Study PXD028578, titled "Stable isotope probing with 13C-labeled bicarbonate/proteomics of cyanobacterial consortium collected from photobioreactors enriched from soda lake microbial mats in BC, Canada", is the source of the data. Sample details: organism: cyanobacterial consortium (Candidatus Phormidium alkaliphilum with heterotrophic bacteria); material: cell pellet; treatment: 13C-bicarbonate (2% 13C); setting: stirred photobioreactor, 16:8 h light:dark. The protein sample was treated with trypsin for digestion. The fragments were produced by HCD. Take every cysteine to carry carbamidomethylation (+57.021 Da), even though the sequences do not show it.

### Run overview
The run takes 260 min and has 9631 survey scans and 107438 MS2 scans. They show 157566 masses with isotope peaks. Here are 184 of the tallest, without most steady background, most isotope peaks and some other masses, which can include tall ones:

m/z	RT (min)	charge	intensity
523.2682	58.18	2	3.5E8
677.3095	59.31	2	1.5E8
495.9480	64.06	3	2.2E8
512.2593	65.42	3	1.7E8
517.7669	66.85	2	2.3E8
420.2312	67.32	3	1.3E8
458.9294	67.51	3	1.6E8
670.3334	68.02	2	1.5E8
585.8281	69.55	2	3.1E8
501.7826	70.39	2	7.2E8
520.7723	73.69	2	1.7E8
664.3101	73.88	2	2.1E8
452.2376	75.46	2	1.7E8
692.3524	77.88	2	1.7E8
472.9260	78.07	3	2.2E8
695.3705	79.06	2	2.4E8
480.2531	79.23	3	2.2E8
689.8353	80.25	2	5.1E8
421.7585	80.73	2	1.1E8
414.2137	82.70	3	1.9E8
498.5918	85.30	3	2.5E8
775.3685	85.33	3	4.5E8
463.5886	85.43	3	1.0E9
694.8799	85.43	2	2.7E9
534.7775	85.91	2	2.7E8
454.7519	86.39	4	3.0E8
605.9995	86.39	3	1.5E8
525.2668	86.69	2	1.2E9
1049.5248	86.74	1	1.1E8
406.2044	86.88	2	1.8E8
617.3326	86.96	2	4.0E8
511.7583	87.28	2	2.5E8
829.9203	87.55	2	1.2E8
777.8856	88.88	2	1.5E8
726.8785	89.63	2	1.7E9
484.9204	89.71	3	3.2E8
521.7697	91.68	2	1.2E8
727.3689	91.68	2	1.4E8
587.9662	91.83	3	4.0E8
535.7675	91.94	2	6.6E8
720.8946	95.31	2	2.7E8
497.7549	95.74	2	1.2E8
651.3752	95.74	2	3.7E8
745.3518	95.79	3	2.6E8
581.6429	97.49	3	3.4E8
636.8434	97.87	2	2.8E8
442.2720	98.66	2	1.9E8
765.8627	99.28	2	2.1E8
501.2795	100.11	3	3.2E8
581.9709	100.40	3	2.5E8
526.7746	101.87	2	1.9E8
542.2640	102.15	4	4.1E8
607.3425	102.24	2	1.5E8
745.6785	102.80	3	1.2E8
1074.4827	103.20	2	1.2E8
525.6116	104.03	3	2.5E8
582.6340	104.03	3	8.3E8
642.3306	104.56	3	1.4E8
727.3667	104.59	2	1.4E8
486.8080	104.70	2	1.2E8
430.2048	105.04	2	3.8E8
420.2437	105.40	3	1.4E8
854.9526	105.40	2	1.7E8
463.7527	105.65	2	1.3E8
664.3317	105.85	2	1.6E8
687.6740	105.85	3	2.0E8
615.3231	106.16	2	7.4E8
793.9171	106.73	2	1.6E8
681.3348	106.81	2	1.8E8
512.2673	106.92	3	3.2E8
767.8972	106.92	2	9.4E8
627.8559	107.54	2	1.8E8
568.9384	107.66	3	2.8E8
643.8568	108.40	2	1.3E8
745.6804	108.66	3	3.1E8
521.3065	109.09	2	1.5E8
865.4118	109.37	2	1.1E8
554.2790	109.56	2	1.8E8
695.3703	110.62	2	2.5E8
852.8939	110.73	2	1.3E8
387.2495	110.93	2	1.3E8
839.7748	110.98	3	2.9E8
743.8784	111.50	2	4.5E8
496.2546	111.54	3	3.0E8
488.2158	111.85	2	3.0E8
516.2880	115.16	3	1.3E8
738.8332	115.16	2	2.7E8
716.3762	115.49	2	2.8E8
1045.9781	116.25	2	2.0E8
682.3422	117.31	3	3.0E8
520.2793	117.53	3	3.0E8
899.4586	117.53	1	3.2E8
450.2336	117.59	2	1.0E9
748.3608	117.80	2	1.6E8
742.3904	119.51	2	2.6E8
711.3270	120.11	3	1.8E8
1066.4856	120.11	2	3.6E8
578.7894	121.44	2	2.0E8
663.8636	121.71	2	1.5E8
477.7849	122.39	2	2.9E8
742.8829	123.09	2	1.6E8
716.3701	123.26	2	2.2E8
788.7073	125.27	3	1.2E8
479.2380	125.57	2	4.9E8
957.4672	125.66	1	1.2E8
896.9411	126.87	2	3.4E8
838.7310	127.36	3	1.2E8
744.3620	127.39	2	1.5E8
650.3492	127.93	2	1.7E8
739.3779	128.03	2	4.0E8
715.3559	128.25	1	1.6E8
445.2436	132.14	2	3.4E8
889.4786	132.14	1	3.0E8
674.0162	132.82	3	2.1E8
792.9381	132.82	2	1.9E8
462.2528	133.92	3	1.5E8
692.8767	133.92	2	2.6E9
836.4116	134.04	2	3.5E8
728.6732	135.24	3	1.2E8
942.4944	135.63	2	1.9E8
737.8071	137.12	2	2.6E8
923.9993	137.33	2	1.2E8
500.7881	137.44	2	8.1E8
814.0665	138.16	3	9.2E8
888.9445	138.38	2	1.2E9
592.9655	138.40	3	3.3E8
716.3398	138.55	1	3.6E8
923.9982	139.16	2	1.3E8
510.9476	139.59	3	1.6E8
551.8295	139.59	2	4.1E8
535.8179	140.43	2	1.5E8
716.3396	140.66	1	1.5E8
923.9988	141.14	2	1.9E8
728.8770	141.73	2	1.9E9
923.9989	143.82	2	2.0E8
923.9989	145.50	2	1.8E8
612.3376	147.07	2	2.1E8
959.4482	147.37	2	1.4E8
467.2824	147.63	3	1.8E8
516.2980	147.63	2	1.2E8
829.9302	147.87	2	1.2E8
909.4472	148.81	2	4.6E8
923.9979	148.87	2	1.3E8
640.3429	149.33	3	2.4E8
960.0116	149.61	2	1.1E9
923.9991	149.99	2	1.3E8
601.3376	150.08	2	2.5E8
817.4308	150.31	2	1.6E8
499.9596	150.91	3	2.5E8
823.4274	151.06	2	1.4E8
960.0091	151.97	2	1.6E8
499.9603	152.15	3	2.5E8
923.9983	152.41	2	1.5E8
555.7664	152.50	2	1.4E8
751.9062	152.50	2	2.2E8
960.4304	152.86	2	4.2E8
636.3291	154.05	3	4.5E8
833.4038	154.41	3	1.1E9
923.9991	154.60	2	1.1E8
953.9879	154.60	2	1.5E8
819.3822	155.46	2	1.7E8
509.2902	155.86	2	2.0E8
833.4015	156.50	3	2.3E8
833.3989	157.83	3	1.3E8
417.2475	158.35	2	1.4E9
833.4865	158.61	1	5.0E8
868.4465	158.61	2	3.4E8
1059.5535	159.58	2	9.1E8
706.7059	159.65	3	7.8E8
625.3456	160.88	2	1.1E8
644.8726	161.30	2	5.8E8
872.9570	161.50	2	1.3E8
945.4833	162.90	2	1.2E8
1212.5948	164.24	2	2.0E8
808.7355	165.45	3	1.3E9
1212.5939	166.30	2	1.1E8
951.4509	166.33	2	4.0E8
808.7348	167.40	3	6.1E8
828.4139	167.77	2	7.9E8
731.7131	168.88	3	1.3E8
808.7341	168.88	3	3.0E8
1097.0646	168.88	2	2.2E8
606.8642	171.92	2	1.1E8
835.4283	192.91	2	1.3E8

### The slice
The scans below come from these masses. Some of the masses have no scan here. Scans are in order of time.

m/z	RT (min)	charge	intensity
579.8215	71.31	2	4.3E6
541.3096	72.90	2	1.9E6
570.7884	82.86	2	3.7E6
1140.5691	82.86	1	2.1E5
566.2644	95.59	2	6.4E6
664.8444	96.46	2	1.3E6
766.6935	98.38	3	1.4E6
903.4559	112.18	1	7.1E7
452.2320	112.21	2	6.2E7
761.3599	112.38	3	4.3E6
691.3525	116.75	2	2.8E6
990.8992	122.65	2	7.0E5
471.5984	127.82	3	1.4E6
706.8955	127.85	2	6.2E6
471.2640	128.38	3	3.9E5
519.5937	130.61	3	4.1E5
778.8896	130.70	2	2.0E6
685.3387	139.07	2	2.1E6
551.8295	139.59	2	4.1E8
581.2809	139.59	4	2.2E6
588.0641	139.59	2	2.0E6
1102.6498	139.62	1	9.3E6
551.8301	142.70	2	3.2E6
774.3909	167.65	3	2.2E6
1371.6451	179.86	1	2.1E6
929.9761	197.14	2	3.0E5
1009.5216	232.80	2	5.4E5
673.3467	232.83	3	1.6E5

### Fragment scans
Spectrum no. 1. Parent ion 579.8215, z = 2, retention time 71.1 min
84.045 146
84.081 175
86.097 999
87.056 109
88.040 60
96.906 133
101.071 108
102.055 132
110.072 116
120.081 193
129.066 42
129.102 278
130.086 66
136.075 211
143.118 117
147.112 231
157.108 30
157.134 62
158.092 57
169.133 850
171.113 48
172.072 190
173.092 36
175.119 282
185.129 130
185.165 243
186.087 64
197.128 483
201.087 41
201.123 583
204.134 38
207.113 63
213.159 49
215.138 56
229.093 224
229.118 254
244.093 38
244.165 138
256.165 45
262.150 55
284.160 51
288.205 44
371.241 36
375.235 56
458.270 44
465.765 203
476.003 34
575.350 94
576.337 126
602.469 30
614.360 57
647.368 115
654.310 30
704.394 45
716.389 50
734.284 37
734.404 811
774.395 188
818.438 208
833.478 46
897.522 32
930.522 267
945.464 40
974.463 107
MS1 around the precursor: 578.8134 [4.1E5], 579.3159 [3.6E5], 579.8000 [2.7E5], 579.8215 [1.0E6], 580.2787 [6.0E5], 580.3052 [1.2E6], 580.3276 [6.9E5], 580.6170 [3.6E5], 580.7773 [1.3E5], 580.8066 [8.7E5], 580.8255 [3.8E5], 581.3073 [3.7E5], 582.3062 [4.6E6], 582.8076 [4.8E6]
Matches:
#1 VEPVSAGTGTLK [very likely]
What each peak is:
147.112,y1
576.337,y6
647.368,y7
734.404,y8
833.478,y9
930.522,y10
465.765,y10++
229.118,b2
129.102,y1-H2O
130.086,y1-NH3
716.389,y8-H2O
201.123,a2
284.160,internal PVS
84.045,imm(E-H2O)
84.081,imm(K-NH3)
86.097,imm(L/I)
102.055,imm(E)

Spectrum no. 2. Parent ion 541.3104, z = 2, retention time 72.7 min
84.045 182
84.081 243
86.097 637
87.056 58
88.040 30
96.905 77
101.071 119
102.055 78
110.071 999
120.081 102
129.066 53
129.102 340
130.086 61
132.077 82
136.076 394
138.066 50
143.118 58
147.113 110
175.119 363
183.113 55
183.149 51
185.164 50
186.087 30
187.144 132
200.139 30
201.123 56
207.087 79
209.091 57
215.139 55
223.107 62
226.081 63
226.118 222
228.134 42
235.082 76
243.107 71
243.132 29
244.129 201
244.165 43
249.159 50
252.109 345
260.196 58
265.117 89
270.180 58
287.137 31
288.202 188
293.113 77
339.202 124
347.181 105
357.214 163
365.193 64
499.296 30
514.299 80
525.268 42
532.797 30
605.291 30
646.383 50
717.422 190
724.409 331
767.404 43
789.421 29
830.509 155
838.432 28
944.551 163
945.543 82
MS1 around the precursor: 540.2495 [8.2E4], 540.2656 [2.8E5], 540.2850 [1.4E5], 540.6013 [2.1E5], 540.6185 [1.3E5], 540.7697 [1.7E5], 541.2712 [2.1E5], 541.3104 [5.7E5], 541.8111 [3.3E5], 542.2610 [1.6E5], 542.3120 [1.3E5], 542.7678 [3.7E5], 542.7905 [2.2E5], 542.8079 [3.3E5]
Matches:
#1 HNIASIAISR [near certain]
What each peak is:
175.119,y1
646.383,y6
717.422,y7
830.509,y8
944.551,y9
252.109,b2
365.193,b3
235.082,b2-NH3
347.181,b3-H2O
532.797,parent-NH3++
86.097,imm(L/I)
87.056,imm(N)
110.071,imm(H)

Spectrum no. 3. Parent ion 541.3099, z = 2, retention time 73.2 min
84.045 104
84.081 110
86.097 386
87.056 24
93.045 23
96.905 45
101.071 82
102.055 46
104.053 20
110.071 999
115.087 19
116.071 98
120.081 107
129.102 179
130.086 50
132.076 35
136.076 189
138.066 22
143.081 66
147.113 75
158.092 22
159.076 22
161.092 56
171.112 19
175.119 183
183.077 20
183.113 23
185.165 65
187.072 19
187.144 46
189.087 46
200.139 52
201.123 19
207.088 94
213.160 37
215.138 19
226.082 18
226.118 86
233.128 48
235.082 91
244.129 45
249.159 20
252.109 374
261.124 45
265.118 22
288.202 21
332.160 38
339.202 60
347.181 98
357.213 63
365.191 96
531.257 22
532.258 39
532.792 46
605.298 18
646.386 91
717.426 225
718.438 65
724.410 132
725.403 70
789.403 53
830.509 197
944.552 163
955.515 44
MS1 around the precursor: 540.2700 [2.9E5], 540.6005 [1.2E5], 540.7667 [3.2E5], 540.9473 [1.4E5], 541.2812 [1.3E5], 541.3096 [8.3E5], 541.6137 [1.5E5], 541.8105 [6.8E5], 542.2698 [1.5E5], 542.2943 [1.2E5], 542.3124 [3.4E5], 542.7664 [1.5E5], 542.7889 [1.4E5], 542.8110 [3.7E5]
The same precursor as scan 2. The peaks in common include scan 2's b2, b3, y1, y6, y7, y8 and y9.
Matches:
#1 HNIASIAISR [near certain]
What each peak is:
175.119,y1
646.386,y6
717.426,y7
830.509,y8
944.552,y9
252.109,b2
365.191,b3
158.092,y1-NH3
235.082,b2-NH3
347.181,b3-H2O
532.792,parent-NH3++
159.076,internal AS
183.113,internal SI-H2O
201.123,internal SI
86.097,imm(L/I)
87.056,imm(N)
110.071,imm(H)

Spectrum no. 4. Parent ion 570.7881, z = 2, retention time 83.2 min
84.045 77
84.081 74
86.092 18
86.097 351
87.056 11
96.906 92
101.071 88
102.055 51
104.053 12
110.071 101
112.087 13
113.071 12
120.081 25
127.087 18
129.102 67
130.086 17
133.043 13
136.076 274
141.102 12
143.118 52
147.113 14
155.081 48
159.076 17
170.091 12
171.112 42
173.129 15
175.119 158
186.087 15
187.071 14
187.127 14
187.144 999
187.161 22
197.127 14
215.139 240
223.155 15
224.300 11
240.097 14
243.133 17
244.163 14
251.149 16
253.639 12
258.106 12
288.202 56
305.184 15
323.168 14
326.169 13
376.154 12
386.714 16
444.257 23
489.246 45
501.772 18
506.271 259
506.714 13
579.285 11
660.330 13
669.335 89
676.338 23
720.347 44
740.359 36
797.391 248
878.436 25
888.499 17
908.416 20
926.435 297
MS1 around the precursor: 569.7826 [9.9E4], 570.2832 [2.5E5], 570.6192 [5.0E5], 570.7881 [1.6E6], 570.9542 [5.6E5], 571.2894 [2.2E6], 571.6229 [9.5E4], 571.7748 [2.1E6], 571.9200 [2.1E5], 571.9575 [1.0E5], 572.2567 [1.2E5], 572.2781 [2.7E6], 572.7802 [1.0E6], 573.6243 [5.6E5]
Matches:
#1 TLEGAYPAYR [near certain]
What each peak is:
175.119,y1
506.271,y4
669.335,y5
797.391,y7
926.435,y8
215.139,b2
489.246,y4-NH3
908.416,y8-H2O
197.127,b2-H2O
326.169,b3-H2O
187.144,a2
159.076,internal EG-CO
187.071,internal EG
240.097,internal EGA-H2O
243.133,internal LE
258.106,internal EGA
84.045,imm(E-H2O)
86.097,imm(L/I)
102.055,imm(E)
112.087,imm(R-NH3)
136.076,imm(Y)

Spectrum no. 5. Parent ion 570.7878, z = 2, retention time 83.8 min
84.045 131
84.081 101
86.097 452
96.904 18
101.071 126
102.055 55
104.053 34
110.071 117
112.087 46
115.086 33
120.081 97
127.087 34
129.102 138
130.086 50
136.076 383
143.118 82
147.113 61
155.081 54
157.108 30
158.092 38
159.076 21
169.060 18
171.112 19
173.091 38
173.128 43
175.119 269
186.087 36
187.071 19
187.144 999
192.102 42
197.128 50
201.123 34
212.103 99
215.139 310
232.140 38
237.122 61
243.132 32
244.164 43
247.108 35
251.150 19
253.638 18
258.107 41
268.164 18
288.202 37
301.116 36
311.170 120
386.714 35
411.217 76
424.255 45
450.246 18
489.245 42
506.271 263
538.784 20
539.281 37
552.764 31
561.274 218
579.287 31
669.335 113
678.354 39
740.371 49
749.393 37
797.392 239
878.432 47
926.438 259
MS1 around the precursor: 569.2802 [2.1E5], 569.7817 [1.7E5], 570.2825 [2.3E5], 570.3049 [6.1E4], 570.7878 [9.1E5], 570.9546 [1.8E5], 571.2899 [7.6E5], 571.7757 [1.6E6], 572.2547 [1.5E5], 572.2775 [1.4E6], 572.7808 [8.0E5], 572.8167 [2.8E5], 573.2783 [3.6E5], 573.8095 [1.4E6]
The same precursor as scan 4. The peaks in common include that scan's b2, y1, y4, y5, y7 and y8.
Matches:
#1 TLEGAYPAYR [near certain]
What each peak is:
175.119,y1
506.271,y4
669.335,y5
740.371,y6
797.392,y7
926.438,y8
215.139,b2
157.108,y1-H2O
158.092,y1-NH3
489.245,y4-NH3
197.128,b2-H2O
187.144,a2
159.076,internal EG-CO
169.060,internal EG-H2O
187.071,internal EG
243.132,internal LE
258.107,internal EGA
84.045,imm(E-H2O)
86.097,imm(L/I)
102.055,imm(E)
112.087,imm(R-NH3)
136.076,imm(Y)
Further peaks fit a co-eluting peptide: YTEAVEQFR/2 at m/z 571.77, with y3 450.246, y4 579.287, y5 678.354, y6 749.393, y7 878.432

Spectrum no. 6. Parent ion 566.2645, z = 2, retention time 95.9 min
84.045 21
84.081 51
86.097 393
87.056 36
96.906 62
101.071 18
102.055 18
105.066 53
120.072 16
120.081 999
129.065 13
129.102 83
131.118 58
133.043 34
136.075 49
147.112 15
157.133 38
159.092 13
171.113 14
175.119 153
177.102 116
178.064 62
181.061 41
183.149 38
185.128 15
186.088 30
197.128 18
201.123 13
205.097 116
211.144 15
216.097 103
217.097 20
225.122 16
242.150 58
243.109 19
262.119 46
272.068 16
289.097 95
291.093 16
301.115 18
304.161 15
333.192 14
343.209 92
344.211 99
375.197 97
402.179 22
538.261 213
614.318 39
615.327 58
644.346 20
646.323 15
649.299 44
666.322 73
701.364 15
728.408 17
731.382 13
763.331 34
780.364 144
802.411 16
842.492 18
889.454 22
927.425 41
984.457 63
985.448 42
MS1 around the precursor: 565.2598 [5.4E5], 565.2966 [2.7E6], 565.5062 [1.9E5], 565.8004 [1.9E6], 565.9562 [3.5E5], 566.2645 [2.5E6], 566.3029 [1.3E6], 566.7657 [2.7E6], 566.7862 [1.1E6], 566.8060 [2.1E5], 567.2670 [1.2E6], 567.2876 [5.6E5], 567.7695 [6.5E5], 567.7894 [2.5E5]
Matches:
#1 FGFNQYAER [near certain]
What each peak is:
175.119,y1
304.161,y2
375.197,y3
538.261,y4
666.322,y5
780.364,y6
927.425,y7
984.457,y8
205.097,b2
649.299,y5-NH3
763.331,y6-NH3
177.102,a2
243.109,internal NQ
262.119,internal FN
84.045,imm(E-H2O)
87.056,imm(N)
101.071,imm(Q)
102.055,imm(E)
120.081,imm(F)
136.075,imm(Y)

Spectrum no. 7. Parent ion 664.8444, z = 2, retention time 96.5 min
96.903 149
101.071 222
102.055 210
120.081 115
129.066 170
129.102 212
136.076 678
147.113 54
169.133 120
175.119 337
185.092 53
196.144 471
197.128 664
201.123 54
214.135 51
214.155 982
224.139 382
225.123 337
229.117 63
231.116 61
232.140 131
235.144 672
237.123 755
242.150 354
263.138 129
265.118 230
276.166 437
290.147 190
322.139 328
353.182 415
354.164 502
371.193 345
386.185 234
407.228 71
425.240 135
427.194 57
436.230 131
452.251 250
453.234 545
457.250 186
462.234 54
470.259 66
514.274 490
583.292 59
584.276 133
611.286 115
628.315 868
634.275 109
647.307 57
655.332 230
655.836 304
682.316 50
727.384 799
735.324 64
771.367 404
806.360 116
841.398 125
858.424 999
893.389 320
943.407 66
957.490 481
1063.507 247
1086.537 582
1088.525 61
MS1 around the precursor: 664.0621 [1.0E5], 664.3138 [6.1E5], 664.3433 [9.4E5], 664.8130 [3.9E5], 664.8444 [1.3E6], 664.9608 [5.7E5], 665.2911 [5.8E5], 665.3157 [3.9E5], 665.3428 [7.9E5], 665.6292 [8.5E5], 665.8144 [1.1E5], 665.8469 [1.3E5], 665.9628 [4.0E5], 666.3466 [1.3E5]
Matches:
#1 QIEVMVNGPGAGR at M+1 [near certain]
What each peak is:
175.119,y1
232.140,y2
457.250,y5
514.274,y6
628.315,y7
727.384,y8
858.424,y9
957.490,y10
1086.537,y11
242.150,b2
371.193,b3
470.259,b4
611.286,y7-NH3
841.398,y9-NH3
224.139,b2-H2O
225.123,b2-NH3
353.182,b3-H2O
354.164,b3-NH3
452.251,b4-H2O
453.234,b4-NH3
583.292,b5-H2O
584.276,b5-NH3
101.071,a1
214.155,a2
655.332,parent-H2O++
129.066,internal GA
201.123,internal EV-CO
229.117,internal EV
231.116,internal VM
102.055,imm(E)
655.836,parent-H2O++ 13C

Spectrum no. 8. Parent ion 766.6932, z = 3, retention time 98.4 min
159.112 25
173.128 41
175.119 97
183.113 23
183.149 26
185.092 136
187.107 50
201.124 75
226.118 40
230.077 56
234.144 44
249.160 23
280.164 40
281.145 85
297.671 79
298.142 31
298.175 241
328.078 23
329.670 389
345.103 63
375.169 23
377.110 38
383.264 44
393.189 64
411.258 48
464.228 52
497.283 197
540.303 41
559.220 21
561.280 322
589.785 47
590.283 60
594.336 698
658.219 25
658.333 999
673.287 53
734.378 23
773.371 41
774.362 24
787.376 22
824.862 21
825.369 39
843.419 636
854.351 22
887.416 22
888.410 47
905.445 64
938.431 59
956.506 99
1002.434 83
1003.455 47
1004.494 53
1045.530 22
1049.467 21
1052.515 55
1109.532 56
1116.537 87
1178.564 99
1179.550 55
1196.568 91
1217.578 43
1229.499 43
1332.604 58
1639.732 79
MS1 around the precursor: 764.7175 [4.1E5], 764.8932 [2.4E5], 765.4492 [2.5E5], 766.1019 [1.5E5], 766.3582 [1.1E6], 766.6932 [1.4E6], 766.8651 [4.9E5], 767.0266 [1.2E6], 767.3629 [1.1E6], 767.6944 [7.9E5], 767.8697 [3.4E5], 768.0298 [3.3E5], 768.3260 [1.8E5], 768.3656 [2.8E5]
Matches:
#1 SPLIEGHGNFGSVDNDPPAAM(+15.99)R at M+1 [near certain]
What each peak is:
175.119,y1
393.189,y3
464.228,y4
561.280,y5
281.145,y5++
658.333,y6
329.670,y6++
1002.434,y9
185.092,b2
298.175,b3
411.258,b4
540.303,b5
734.378,b7
905.445,b9
1052.515,b10
1109.532,b11
1196.568,b12
1639.732,b16
497.283,y5-CH4SO
594.336,y6-CH4SO
297.671,y6-CH4SO++
938.431,y9-CH4SO
280.164,b3-H2O
1178.564,b12-H2O
1179.550,b12-NH3
589.785,b12-H2O++
383.264,a4
159.112,internal SV-CO
187.107,internal SV
230.077,internal DN
345.103,internal DND
590.283,b12-H2O++ 13C

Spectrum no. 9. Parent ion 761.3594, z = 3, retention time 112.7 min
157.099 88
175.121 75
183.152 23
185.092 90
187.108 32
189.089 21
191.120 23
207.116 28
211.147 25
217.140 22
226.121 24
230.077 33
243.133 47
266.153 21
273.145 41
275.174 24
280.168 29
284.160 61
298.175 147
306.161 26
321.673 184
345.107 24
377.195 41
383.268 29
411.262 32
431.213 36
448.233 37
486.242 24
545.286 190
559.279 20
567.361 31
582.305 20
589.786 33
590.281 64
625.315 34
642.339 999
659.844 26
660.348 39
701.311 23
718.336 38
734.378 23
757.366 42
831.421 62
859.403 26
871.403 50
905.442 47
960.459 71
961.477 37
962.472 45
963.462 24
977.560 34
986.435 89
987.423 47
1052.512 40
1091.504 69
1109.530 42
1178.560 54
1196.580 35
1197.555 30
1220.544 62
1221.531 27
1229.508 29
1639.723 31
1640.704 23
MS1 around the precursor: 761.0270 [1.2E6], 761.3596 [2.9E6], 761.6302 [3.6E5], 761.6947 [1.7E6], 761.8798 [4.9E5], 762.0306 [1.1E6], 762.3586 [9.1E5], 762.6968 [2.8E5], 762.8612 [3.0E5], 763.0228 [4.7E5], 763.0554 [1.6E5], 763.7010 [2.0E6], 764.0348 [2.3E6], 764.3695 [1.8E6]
Matches:
#1 SPLIEGHGNFGSVDNDPPAAMR at M+1 [near certain]
What each peak is:
175.121,y1
306.161,y2
377.195,y3
448.233,y4
545.286,y5
273.145,y5++
642.339,y6
321.673,y6++
757.366,y7
871.403,y8
986.435,y9
185.092,b2
298.175,b3
411.262,b4
734.378,b7
905.442,b9
1052.512,b10
1109.530,b11
1196.580,b12
1639.723,b16
431.213,y4-NH3
625.315,y6-NH3
280.168,b3-H2O
1178.560,b12-H2O
589.786,b12-H2O++
590.281,b12-NH3++
157.099,a2
187.108,internal SV
230.077,internal DN
243.133,internal IE

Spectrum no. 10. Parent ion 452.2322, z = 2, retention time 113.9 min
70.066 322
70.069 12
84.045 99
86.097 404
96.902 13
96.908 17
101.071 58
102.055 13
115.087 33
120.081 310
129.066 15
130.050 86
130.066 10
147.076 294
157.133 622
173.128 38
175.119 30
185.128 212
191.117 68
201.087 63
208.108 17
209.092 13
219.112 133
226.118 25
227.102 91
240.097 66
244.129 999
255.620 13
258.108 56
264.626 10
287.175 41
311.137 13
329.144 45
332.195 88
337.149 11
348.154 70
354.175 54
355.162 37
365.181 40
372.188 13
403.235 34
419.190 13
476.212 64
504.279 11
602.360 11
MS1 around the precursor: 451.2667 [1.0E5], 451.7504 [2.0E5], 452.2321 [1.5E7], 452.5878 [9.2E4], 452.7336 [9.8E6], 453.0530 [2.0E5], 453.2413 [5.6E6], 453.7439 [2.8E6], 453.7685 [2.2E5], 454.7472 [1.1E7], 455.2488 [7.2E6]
Matches:
#1 ALFAEQPQ [near certain]
What each peak is:
147.076,y1
244.129,y2
372.188,y3
185.128,b2
332.195,b3
403.235,b4
129.066,y1-H2O
130.050,y1-NH3
226.118,y2-H2O
227.102,y2-NH3
354.175,y3-H2O
355.162,y3-NH3
157.133,a2
191.117,internal FA-CO
201.087,internal AE
219.112,internal FA
240.097,internal EQ-H2O
258.108,internal EQ
311.137,internal AEQ-H2O
329.144,internal AEQ
348.154,internal FAE
476.212,internal FAEQ
70.066,imm(P)
84.045,imm(E-H2O)
86.097,imm(L/I)
101.071,imm(Q)
102.055,imm(E)
120.081,imm(F)

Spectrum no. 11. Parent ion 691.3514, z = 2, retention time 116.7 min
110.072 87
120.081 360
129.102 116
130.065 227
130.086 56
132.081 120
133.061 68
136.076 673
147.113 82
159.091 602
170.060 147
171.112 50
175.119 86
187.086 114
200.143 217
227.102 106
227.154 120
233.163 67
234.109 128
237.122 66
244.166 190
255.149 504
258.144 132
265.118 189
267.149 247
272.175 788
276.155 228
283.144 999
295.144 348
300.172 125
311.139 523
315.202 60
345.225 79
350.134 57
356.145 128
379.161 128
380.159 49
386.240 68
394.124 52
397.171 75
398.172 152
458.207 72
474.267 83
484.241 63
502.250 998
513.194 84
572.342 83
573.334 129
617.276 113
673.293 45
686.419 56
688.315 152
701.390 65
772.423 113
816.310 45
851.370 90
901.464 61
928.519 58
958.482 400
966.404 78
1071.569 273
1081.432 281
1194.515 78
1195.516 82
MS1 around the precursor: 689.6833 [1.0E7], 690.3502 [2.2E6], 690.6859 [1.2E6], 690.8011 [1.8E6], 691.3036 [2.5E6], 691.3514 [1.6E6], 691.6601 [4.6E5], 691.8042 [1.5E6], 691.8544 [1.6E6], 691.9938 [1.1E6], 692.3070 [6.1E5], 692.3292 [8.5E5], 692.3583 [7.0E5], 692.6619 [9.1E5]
Matches:
#1 YFIGEAESVAAPK [near certain]
What each peak is:
147.113,y1
244.166,y2
315.202,y3
386.240,y4
572.342,y6
701.390,y7
772.423,y8
901.464,y9
958.482,y10
1071.569,y11
311.139,b2
129.102,y1-H2O
130.086,y1-NH3
283.144,a2
258.144,internal SVA
120.081,imm(F)
136.076,imm(Y)
Further peaks fit a co-eluting peptide: WLDDYADPEEK/2 at m/z 690.80, with y2 276.155, b2 300.172, y4 502.250, y5 617.276, y6 688.315, y8 966.404, y9 1081.432, y10 1194.515

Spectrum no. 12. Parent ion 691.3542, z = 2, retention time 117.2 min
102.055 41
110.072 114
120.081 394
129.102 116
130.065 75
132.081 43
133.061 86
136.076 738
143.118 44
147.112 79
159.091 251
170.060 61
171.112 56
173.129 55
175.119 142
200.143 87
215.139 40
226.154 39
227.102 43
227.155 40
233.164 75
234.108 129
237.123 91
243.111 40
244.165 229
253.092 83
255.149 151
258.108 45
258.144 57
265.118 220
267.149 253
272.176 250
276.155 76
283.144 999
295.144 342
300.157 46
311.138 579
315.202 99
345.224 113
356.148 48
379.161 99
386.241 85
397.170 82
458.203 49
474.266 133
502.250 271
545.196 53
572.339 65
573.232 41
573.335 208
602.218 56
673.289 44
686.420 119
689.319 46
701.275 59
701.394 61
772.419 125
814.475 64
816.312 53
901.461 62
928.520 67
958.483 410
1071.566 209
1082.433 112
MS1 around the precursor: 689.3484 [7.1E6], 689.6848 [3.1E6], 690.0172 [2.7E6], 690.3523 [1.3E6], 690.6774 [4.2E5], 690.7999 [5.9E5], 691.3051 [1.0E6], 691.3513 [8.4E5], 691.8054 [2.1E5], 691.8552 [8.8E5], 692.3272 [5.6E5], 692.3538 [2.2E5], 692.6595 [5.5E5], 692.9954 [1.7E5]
The same precursor as scan 11. The peaks in common include that scan's y2, y3, y4, y6, y8, y9, y10 and y11.
Matches:
#1 YFIGEAESVAAPK [near certain]
What each peak is:
147.112,y1
244.165,y2
315.202,y3
386.241,y4
572.339,y6
772.419,y8
901.461,y9
958.483,y10
1071.566,y11
311.138,b2
129.102,y1-H2O
226.154,y2-H2O
283.144,a2
143.118,internal IG-CO
171.112,internal IG
258.108,internal GEA
258.144,internal SVA
300.157,internal IGE
102.055,imm(E)
120.081,imm(F)
136.076,imm(Y)

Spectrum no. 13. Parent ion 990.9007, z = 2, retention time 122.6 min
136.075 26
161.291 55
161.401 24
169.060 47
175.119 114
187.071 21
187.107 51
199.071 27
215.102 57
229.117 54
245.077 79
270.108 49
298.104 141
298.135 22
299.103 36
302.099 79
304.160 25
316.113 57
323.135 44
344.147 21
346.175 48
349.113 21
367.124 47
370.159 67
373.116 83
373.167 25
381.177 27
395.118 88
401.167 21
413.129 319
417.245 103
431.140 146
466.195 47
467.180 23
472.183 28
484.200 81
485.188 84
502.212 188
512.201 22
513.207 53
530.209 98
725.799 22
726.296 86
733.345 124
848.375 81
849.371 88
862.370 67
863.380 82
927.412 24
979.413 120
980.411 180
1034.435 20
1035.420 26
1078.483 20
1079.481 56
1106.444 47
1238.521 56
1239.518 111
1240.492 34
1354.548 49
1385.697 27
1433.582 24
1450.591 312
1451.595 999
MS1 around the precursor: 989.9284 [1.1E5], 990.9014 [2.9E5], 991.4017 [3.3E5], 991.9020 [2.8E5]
Matches:
#1 EGEDVPDCVMDSNDLER at M+1 [near certain]
What each peak is:
175.119,y1
304.160,y2
417.245,y3
733.345,y6
848.375,y7
979.413,y8
1078.483,y9
1238.521,y10
1450.591,y12
725.799,y12++
187.071,b2
316.113,b3
431.140,b4
530.209,b5
169.060,b2-H2O
298.104,b3-H2O
413.129,b4-H2O
512.201,b5-H2O
502.212,a5
302.099,internal GED
344.147,internal EDV
373.116,internal PDC
401.167,internal GEDV
472.183,internal VPDC
513.207,b5-H2O 13C
726.296,y12++ 13C
849.371,y7 13C
980.411,y8 13C
1079.481,y9 13C
1239.518,y10 13C
1451.595,y12 13C

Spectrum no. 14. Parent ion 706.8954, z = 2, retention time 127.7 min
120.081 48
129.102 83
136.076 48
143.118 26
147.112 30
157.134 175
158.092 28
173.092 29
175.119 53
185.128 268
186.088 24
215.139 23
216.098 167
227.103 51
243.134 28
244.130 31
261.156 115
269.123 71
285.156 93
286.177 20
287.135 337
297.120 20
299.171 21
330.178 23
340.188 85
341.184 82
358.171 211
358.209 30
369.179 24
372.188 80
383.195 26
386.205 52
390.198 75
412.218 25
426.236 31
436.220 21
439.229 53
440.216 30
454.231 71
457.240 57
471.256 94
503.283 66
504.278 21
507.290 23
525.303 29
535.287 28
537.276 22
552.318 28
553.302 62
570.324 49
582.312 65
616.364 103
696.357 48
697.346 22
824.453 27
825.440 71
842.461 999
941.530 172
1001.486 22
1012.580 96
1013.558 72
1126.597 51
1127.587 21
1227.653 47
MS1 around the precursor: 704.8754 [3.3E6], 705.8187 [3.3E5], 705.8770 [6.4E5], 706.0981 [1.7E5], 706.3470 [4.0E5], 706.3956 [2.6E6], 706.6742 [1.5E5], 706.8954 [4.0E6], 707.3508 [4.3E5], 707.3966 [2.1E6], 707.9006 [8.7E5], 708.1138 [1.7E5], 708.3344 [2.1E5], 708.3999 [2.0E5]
Matches:
#1 IATNAVPELLENK at M+1 [near certain]
What each peak is:
147.112,y1
261.156,y2
390.198,y3
503.283,y4
616.364,y5
842.461,y7
941.530,y8
1227.653,y11
185.128,b2
286.177,b3
471.256,b5
570.324,b6
129.102,y1-H2O
244.130,y2-NH3
372.188,y3-H2O
824.453,y7-H2O
825.440,y7-NH3
383.195,b4-NH3
454.231,b5-NH3
552.318,b6-H2O
553.302,b6-NH3
157.134,a2
158.092,internal NA-CO
173.092,internal AT
186.088,internal NA
215.139,internal EL-CO
216.098,internal TN
227.103,internal PE
243.134,internal EL
269.123,internal ATN-H2O
285.156,internal NAV
287.135,internal ATN
340.188,internal PEL
358.171,internal ATNA
386.205,internal TNAV
582.312,internal PELLE
696.357,internal PELLEN

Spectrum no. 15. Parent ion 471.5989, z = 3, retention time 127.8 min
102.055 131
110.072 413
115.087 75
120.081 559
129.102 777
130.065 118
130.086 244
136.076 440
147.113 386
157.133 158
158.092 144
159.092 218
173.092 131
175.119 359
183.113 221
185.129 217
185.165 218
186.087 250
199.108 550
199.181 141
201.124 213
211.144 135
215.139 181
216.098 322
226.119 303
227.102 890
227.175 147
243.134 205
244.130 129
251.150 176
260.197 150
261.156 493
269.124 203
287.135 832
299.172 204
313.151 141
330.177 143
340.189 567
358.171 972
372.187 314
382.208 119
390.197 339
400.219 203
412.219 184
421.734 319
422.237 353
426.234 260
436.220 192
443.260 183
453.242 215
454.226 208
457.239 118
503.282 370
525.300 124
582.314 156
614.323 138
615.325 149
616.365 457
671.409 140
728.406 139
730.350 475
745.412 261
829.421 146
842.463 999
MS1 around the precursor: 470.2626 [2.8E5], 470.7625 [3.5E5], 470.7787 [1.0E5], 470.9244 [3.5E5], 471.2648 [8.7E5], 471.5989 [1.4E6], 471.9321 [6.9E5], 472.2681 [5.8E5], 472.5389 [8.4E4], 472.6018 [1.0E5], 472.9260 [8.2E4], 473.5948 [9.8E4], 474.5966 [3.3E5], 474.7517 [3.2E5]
Matches:
#1 IATNAVPELLENK at M+1 [near certain]
What each peak is:
147.113,y1
261.156,y2
390.197,y3
503.282,y4
616.365,y5
745.412,y6
842.463,y7
421.734,y7++
185.129,b2
400.219,b4
129.102,y1-H2O
130.086,y1-NH3
244.130,y2-NH3
372.187,y3-H2O
382.208,b4-H2O
453.242,b5-H2O
454.226,b5-NH3
157.133,a2
269.124,internal ATN-H2O
287.135,internal ATN
340.189,internal PEL
358.171,internal ATNA
582.314,internal PELLE
102.055,imm(E)
422.237,y7++ 13C

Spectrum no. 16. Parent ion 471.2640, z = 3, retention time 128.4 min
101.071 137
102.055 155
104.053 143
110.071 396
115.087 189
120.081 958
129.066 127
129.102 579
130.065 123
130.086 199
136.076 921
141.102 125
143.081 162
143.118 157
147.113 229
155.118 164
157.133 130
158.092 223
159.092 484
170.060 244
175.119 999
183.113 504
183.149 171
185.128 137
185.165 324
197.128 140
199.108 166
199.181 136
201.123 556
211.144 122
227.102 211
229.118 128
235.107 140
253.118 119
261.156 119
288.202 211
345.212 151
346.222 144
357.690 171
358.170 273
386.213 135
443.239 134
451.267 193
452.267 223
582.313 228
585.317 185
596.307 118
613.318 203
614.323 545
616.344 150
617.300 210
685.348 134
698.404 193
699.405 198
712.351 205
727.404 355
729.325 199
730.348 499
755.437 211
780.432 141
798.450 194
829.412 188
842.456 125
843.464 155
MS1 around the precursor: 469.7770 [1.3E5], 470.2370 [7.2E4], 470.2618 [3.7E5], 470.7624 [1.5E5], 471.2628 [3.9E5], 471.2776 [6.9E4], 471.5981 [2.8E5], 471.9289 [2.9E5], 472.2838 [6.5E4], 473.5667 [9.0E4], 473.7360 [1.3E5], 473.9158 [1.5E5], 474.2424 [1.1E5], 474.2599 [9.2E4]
Matches:
#1 IATNAVPELLENK [toss-up]
What each peak is:
147.113,y1
261.156,y2
842.456,y7
614.323,y11++
185.128,b2
129.102,y1-H2O
130.086,y1-NH3
727.404,y6-H2O
157.133,a2
102.055,imm(E)

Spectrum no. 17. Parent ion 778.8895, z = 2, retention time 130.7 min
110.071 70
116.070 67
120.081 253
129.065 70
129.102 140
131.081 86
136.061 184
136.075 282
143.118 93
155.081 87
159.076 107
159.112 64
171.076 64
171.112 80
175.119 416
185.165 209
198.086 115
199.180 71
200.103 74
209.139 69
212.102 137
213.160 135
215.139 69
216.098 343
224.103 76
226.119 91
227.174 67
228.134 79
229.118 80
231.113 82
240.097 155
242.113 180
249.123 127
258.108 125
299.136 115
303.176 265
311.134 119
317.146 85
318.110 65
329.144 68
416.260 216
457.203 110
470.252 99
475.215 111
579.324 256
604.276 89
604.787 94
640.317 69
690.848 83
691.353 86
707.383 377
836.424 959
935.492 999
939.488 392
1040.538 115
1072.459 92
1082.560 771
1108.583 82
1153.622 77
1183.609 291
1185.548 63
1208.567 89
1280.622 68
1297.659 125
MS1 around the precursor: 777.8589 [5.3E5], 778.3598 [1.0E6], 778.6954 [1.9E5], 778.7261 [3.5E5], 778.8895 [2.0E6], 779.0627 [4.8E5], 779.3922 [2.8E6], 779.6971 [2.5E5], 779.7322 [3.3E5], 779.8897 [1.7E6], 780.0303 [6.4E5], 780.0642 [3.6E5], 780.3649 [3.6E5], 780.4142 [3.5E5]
Matches:
#1 ASTNTFVEQYLQR [near certain]
What each peak is:
175.119,y1
303.176,y2
416.260,y3
579.324,y4
707.383,y5
836.424,y6
935.492,y7
1082.560,y8
1183.609,y9
1297.659,y10
159.076,b2
475.215,b5
1280.622,y10-NH3
640.317,y10-H2O++
690.848,y11-H2O++
242.113,b3-H2O
457.203,b5-H2O
604.276,b6-H2O
131.081,a2
198.086,internal TN-H2O
216.098,internal TN
229.118,internal VE
231.113,internal TF-H2O
240.097,internal EQ-H2O
249.123,internal TF
258.108,internal EQ
299.136,internal TNT-H2O
317.146,internal TNT
120.081,imm(F)
136.075,imm(Y)
691.353,y11-H2O++ 13C

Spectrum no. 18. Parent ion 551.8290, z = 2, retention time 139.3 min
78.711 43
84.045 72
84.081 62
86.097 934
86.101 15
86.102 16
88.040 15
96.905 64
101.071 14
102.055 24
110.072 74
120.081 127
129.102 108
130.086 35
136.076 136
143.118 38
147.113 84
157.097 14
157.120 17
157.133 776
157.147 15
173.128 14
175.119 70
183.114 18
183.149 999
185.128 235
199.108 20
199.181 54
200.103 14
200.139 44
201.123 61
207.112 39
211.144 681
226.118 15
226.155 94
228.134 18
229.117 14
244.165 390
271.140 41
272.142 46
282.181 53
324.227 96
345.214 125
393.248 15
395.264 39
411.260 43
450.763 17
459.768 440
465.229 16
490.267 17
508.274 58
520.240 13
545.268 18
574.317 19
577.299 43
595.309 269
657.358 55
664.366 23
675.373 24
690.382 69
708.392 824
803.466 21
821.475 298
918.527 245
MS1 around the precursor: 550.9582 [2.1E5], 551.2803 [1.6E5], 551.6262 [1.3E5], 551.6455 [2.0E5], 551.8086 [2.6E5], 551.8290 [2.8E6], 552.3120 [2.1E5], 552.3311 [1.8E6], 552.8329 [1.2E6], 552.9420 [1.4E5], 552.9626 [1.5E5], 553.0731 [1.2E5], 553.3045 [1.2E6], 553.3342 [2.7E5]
Matches:
#1 ALPLLSYTPK [near certain]
What each peak is:
147.113,y1
244.165,y2
345.214,y3
508.274,y4
595.309,y5
708.392,y6
821.475,y7
918.527,y8
459.768,y8++
185.128,b2
282.181,b3
395.264,b4
129.102,y1-H2O
130.086,y1-NH3
226.155,y2-H2O
490.267,y4-H2O
577.299,y5-H2O
690.382,y6-H2O
803.466,y7-H2O
450.763,y8-H2O++
157.133,a2
173.128,internal LS-CO
183.114,internal LS-H2O
183.149,internal LP-CO
199.108,internal TP
201.123,internal LS
211.144,internal LP
324.227,internal LPL
411.260,internal PLLS
675.373,internal PLLSYT
84.081,imm(K-NH3)
86.097,imm(L/I)
136.076,imm(Y)

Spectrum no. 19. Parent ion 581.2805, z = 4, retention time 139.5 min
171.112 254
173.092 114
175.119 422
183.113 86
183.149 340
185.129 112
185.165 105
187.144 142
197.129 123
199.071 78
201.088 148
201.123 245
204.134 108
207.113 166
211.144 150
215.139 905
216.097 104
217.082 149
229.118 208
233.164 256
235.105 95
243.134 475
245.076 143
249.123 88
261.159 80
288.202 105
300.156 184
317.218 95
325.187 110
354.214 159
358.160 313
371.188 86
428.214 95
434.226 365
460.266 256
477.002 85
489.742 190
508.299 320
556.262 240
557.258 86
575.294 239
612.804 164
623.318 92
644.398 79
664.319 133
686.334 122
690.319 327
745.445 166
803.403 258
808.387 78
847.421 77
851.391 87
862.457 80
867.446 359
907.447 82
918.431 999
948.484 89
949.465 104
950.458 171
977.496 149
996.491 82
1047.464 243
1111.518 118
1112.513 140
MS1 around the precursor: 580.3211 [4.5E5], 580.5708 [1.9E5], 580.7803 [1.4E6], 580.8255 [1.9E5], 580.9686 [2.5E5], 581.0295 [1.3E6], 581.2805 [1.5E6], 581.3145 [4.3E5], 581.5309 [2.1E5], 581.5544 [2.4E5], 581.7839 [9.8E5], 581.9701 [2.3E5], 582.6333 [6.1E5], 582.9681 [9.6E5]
Matches: not identified

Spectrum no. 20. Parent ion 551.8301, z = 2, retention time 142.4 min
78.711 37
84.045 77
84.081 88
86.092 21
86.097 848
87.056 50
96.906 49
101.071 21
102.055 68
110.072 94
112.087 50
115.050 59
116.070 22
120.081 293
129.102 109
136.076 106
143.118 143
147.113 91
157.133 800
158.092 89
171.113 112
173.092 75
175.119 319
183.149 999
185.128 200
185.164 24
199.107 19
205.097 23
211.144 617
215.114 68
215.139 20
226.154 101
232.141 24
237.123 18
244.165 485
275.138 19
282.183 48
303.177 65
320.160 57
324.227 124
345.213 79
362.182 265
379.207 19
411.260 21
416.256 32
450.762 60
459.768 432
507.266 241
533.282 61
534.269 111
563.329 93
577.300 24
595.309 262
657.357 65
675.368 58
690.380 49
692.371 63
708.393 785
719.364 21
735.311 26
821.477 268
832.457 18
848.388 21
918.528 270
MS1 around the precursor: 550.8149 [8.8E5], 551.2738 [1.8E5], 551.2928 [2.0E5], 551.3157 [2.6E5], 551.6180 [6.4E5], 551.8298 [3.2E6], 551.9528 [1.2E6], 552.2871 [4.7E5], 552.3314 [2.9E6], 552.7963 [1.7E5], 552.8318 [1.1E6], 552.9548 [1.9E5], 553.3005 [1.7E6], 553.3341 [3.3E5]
The same precursor as scan 18, but 3 min later. Shared peaks include that scan's y1, y2, y3, y5, y6, y7, y8 and y8++.
Matches:
#1 ALPLLSYTPK [near certain]
What each peak is:
147.113,y1
244.165,y2
345.213,y3
595.309,y5
708.393,y6
821.477,y7
918.528,y8
459.768,y8++
185.128,b2
282.183,b3
129.102,y1-H2O
226.154,y2-H2O
577.300,y5-H2O
690.380,y6-H2O
450.762,y8-H2O++
157.133,a2
171.113,internal TP-CO
183.149,internal LP-CO
199.107,internal TP
211.144,internal LP
324.227,internal LPL
411.260,internal PLLS
675.368,internal PLLSYT
84.081,imm(K-NH3)
86.097,imm(L/I)
136.076,imm(Y)

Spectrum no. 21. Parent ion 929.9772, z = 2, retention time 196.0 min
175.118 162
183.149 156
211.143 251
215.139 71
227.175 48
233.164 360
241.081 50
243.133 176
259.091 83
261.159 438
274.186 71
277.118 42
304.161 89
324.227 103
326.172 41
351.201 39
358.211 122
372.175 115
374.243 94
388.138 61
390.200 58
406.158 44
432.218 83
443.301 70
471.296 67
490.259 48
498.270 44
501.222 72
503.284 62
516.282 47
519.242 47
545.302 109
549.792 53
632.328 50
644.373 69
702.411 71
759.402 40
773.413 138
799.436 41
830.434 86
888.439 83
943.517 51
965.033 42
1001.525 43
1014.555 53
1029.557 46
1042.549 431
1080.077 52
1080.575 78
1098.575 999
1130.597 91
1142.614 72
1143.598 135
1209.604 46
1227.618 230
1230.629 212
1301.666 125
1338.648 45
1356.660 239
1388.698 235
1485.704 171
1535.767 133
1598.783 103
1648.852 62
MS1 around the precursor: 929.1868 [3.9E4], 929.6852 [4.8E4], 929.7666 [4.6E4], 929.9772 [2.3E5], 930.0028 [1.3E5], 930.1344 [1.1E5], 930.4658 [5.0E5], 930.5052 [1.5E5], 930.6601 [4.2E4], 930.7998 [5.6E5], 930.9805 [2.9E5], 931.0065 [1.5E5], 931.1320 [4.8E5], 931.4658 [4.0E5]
Matches:
#1 FLLEEEPLDEVLQER [near certain]
What each peak is:
175.118,y1
304.161,y2
432.218,y3
545.302,y4
644.373,y5
773.413,y6
888.439,y7
1001.525,y8
1098.575,y9
549.792,y9++
1227.618,y10
1356.660,y11
1485.704,y12
1598.783,y13
261.159,b2
374.243,b3
503.284,b4
632.328,b5
1080.575,y9-H2O
1209.604,y10-H2O
1338.648,y11-H2O
233.164,a2
215.139,internal LE-CO
227.175,internal LL
241.081,internal EE-H2O
243.133,internal LE
259.091,internal EE
326.172,internal PLD
372.175,internal LEE
Further peaks fit a co-eluting peptide: LPLFSASTPQDVLSEVR/2 at m/z 930.00, with b2 211.143, y2 274.186, b3 324.227, b4 471.296, y4 490.259, y6 702.411, b10 1042.549, y10 1143.598, y11 1230.629, y12 1301.666, y13 1388.698, y14 1535.767, y15 1648.852

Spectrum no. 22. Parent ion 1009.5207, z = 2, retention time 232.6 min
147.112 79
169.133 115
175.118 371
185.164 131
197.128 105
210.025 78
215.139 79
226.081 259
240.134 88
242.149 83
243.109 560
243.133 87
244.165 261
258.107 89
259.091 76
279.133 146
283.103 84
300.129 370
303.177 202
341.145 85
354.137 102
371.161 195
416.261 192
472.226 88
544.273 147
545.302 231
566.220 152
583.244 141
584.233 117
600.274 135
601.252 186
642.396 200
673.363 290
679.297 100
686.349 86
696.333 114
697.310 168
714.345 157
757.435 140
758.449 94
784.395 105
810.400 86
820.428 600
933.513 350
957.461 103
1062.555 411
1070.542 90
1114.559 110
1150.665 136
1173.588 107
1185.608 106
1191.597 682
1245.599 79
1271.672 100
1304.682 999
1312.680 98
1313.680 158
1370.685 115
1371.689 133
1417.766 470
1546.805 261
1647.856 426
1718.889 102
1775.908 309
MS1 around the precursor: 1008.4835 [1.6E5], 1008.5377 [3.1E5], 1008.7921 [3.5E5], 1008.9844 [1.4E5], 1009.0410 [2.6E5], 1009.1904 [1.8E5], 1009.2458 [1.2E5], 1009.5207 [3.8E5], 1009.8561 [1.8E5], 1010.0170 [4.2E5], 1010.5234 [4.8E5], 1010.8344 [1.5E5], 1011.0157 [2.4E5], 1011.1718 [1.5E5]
Matches:
#1 NQGATEILEEIFQEIQR [very likely]
What each peak is:
175.118,y1
303.177,y2
416.261,y3
545.302,y4
673.363,y5
820.428,y6
933.513,y7
1062.555,y8
1191.597,y9
1304.682,y10
1417.766,y11
1546.805,y12
1647.856,y13
1718.889,y14
1775.908,y15
243.109,b2
300.129,b3
601.252,b6
714.345,b7
1173.588,y9-H2O
226.081,b2-NH3
283.103,b3-NH3
354.137,b4-NH3
583.244,b6-H2O
584.233,b6-NH3
696.333,b7-H2O
697.310,b7-NH3
810.400,b8-NH3
686.349,a7
215.139,internal EI-CO
242.149,internal IQ
243.133,internal EI
258.107,internal QE
259.091,internal EE

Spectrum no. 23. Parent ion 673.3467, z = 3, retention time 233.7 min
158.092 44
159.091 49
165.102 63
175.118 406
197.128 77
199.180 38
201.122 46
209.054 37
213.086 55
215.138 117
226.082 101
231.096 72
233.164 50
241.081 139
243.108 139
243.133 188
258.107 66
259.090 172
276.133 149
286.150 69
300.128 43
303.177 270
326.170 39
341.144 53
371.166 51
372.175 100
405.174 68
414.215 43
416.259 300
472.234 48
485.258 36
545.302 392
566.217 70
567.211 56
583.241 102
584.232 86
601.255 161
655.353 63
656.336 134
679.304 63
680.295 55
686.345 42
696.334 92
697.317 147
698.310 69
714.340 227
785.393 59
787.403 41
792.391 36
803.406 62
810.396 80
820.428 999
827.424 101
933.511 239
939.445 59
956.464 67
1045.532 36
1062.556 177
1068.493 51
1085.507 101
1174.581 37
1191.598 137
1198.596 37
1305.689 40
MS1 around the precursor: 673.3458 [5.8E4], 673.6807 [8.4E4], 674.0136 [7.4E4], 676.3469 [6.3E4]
Same neutral mass as scan 22, in a different charge state. The peaks in common include scan 22's y1, y2, y3, y4, y6, y7, y8 and y9.
Matches:
#1 NQGATEILEEIFQEIQR [near certain]
What each peak is:
175.118,y1
303.177,y2
416.259,y3
545.302,y4
820.428,y6
933.511,y7
1062.556,y8
1191.598,y9
243.108,b2
300.128,b3
371.166,b4
601.255,b6
714.340,b7
827.424,b8
956.464,b9
1085.507,b10
1198.596,b11
158.092,y1-NH3
286.150,y2-NH3
655.353,y5-H2O
656.336,y5-NH3
803.406,y6-NH3
1045.532,y8-NH3
226.082,b2-NH3
583.241,b6-H2O
584.232,b6-NH3
696.334,b7-H2O
697.317,b7-NH3
810.396,b8-NH3
939.445,b9-NH3
686.345,a7
213.086,internal TE-H2O
215.138,internal EI-CO
231.096,internal TE
241.081,internal EE-H2O
243.133,internal EI
258.107,internal QE
259.090,internal EE
276.133,internal FQ
372.175,internal LEE
405.174,internal FQE
485.258,internal EILE

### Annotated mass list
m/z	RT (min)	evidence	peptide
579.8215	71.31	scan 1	VEPVSAGTGTLK
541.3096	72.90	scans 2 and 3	HNIASIAISR
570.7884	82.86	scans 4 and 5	TLEGAYPAYR
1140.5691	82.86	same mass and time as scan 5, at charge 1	TLEGAYPAYR
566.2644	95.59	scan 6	FGFNQYAER
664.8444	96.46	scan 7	QIEVMVNGPGAGR at M+1
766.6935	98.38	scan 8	SPLIEGHGNFGSVDNDPPAAM(+15.99)R at M+1
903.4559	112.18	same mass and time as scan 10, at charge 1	ALFAEQPQ
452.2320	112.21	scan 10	ALFAEQPQ
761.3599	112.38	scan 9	SPLIEGHGNFGSVDNDPPAAMR at M+1
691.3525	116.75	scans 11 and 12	YFIGEAESVAAPK
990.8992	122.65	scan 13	EGEDVPDCVMDSNDLER at M+1
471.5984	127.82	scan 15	IATNAVPELLENK at M+1
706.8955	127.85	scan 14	IATNAVPELLENK at M+1
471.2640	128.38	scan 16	IATNAVPELLENK (only a guess)
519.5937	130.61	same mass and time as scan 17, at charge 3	ASTNTFVEQYLQR
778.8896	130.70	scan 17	ASTNTFVEQYLQR
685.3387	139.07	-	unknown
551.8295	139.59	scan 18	ALPLLSYTPK
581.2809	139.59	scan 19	unknown
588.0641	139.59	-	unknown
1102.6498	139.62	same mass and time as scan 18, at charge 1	ALPLLSYTPK
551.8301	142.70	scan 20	ALPLLSYTPK
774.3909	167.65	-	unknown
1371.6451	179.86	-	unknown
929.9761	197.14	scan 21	FLLEEEPLDEVLQER
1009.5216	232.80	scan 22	NQGATEILEEIFQEIQR
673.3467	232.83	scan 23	NQGATEILEEIFQEIQR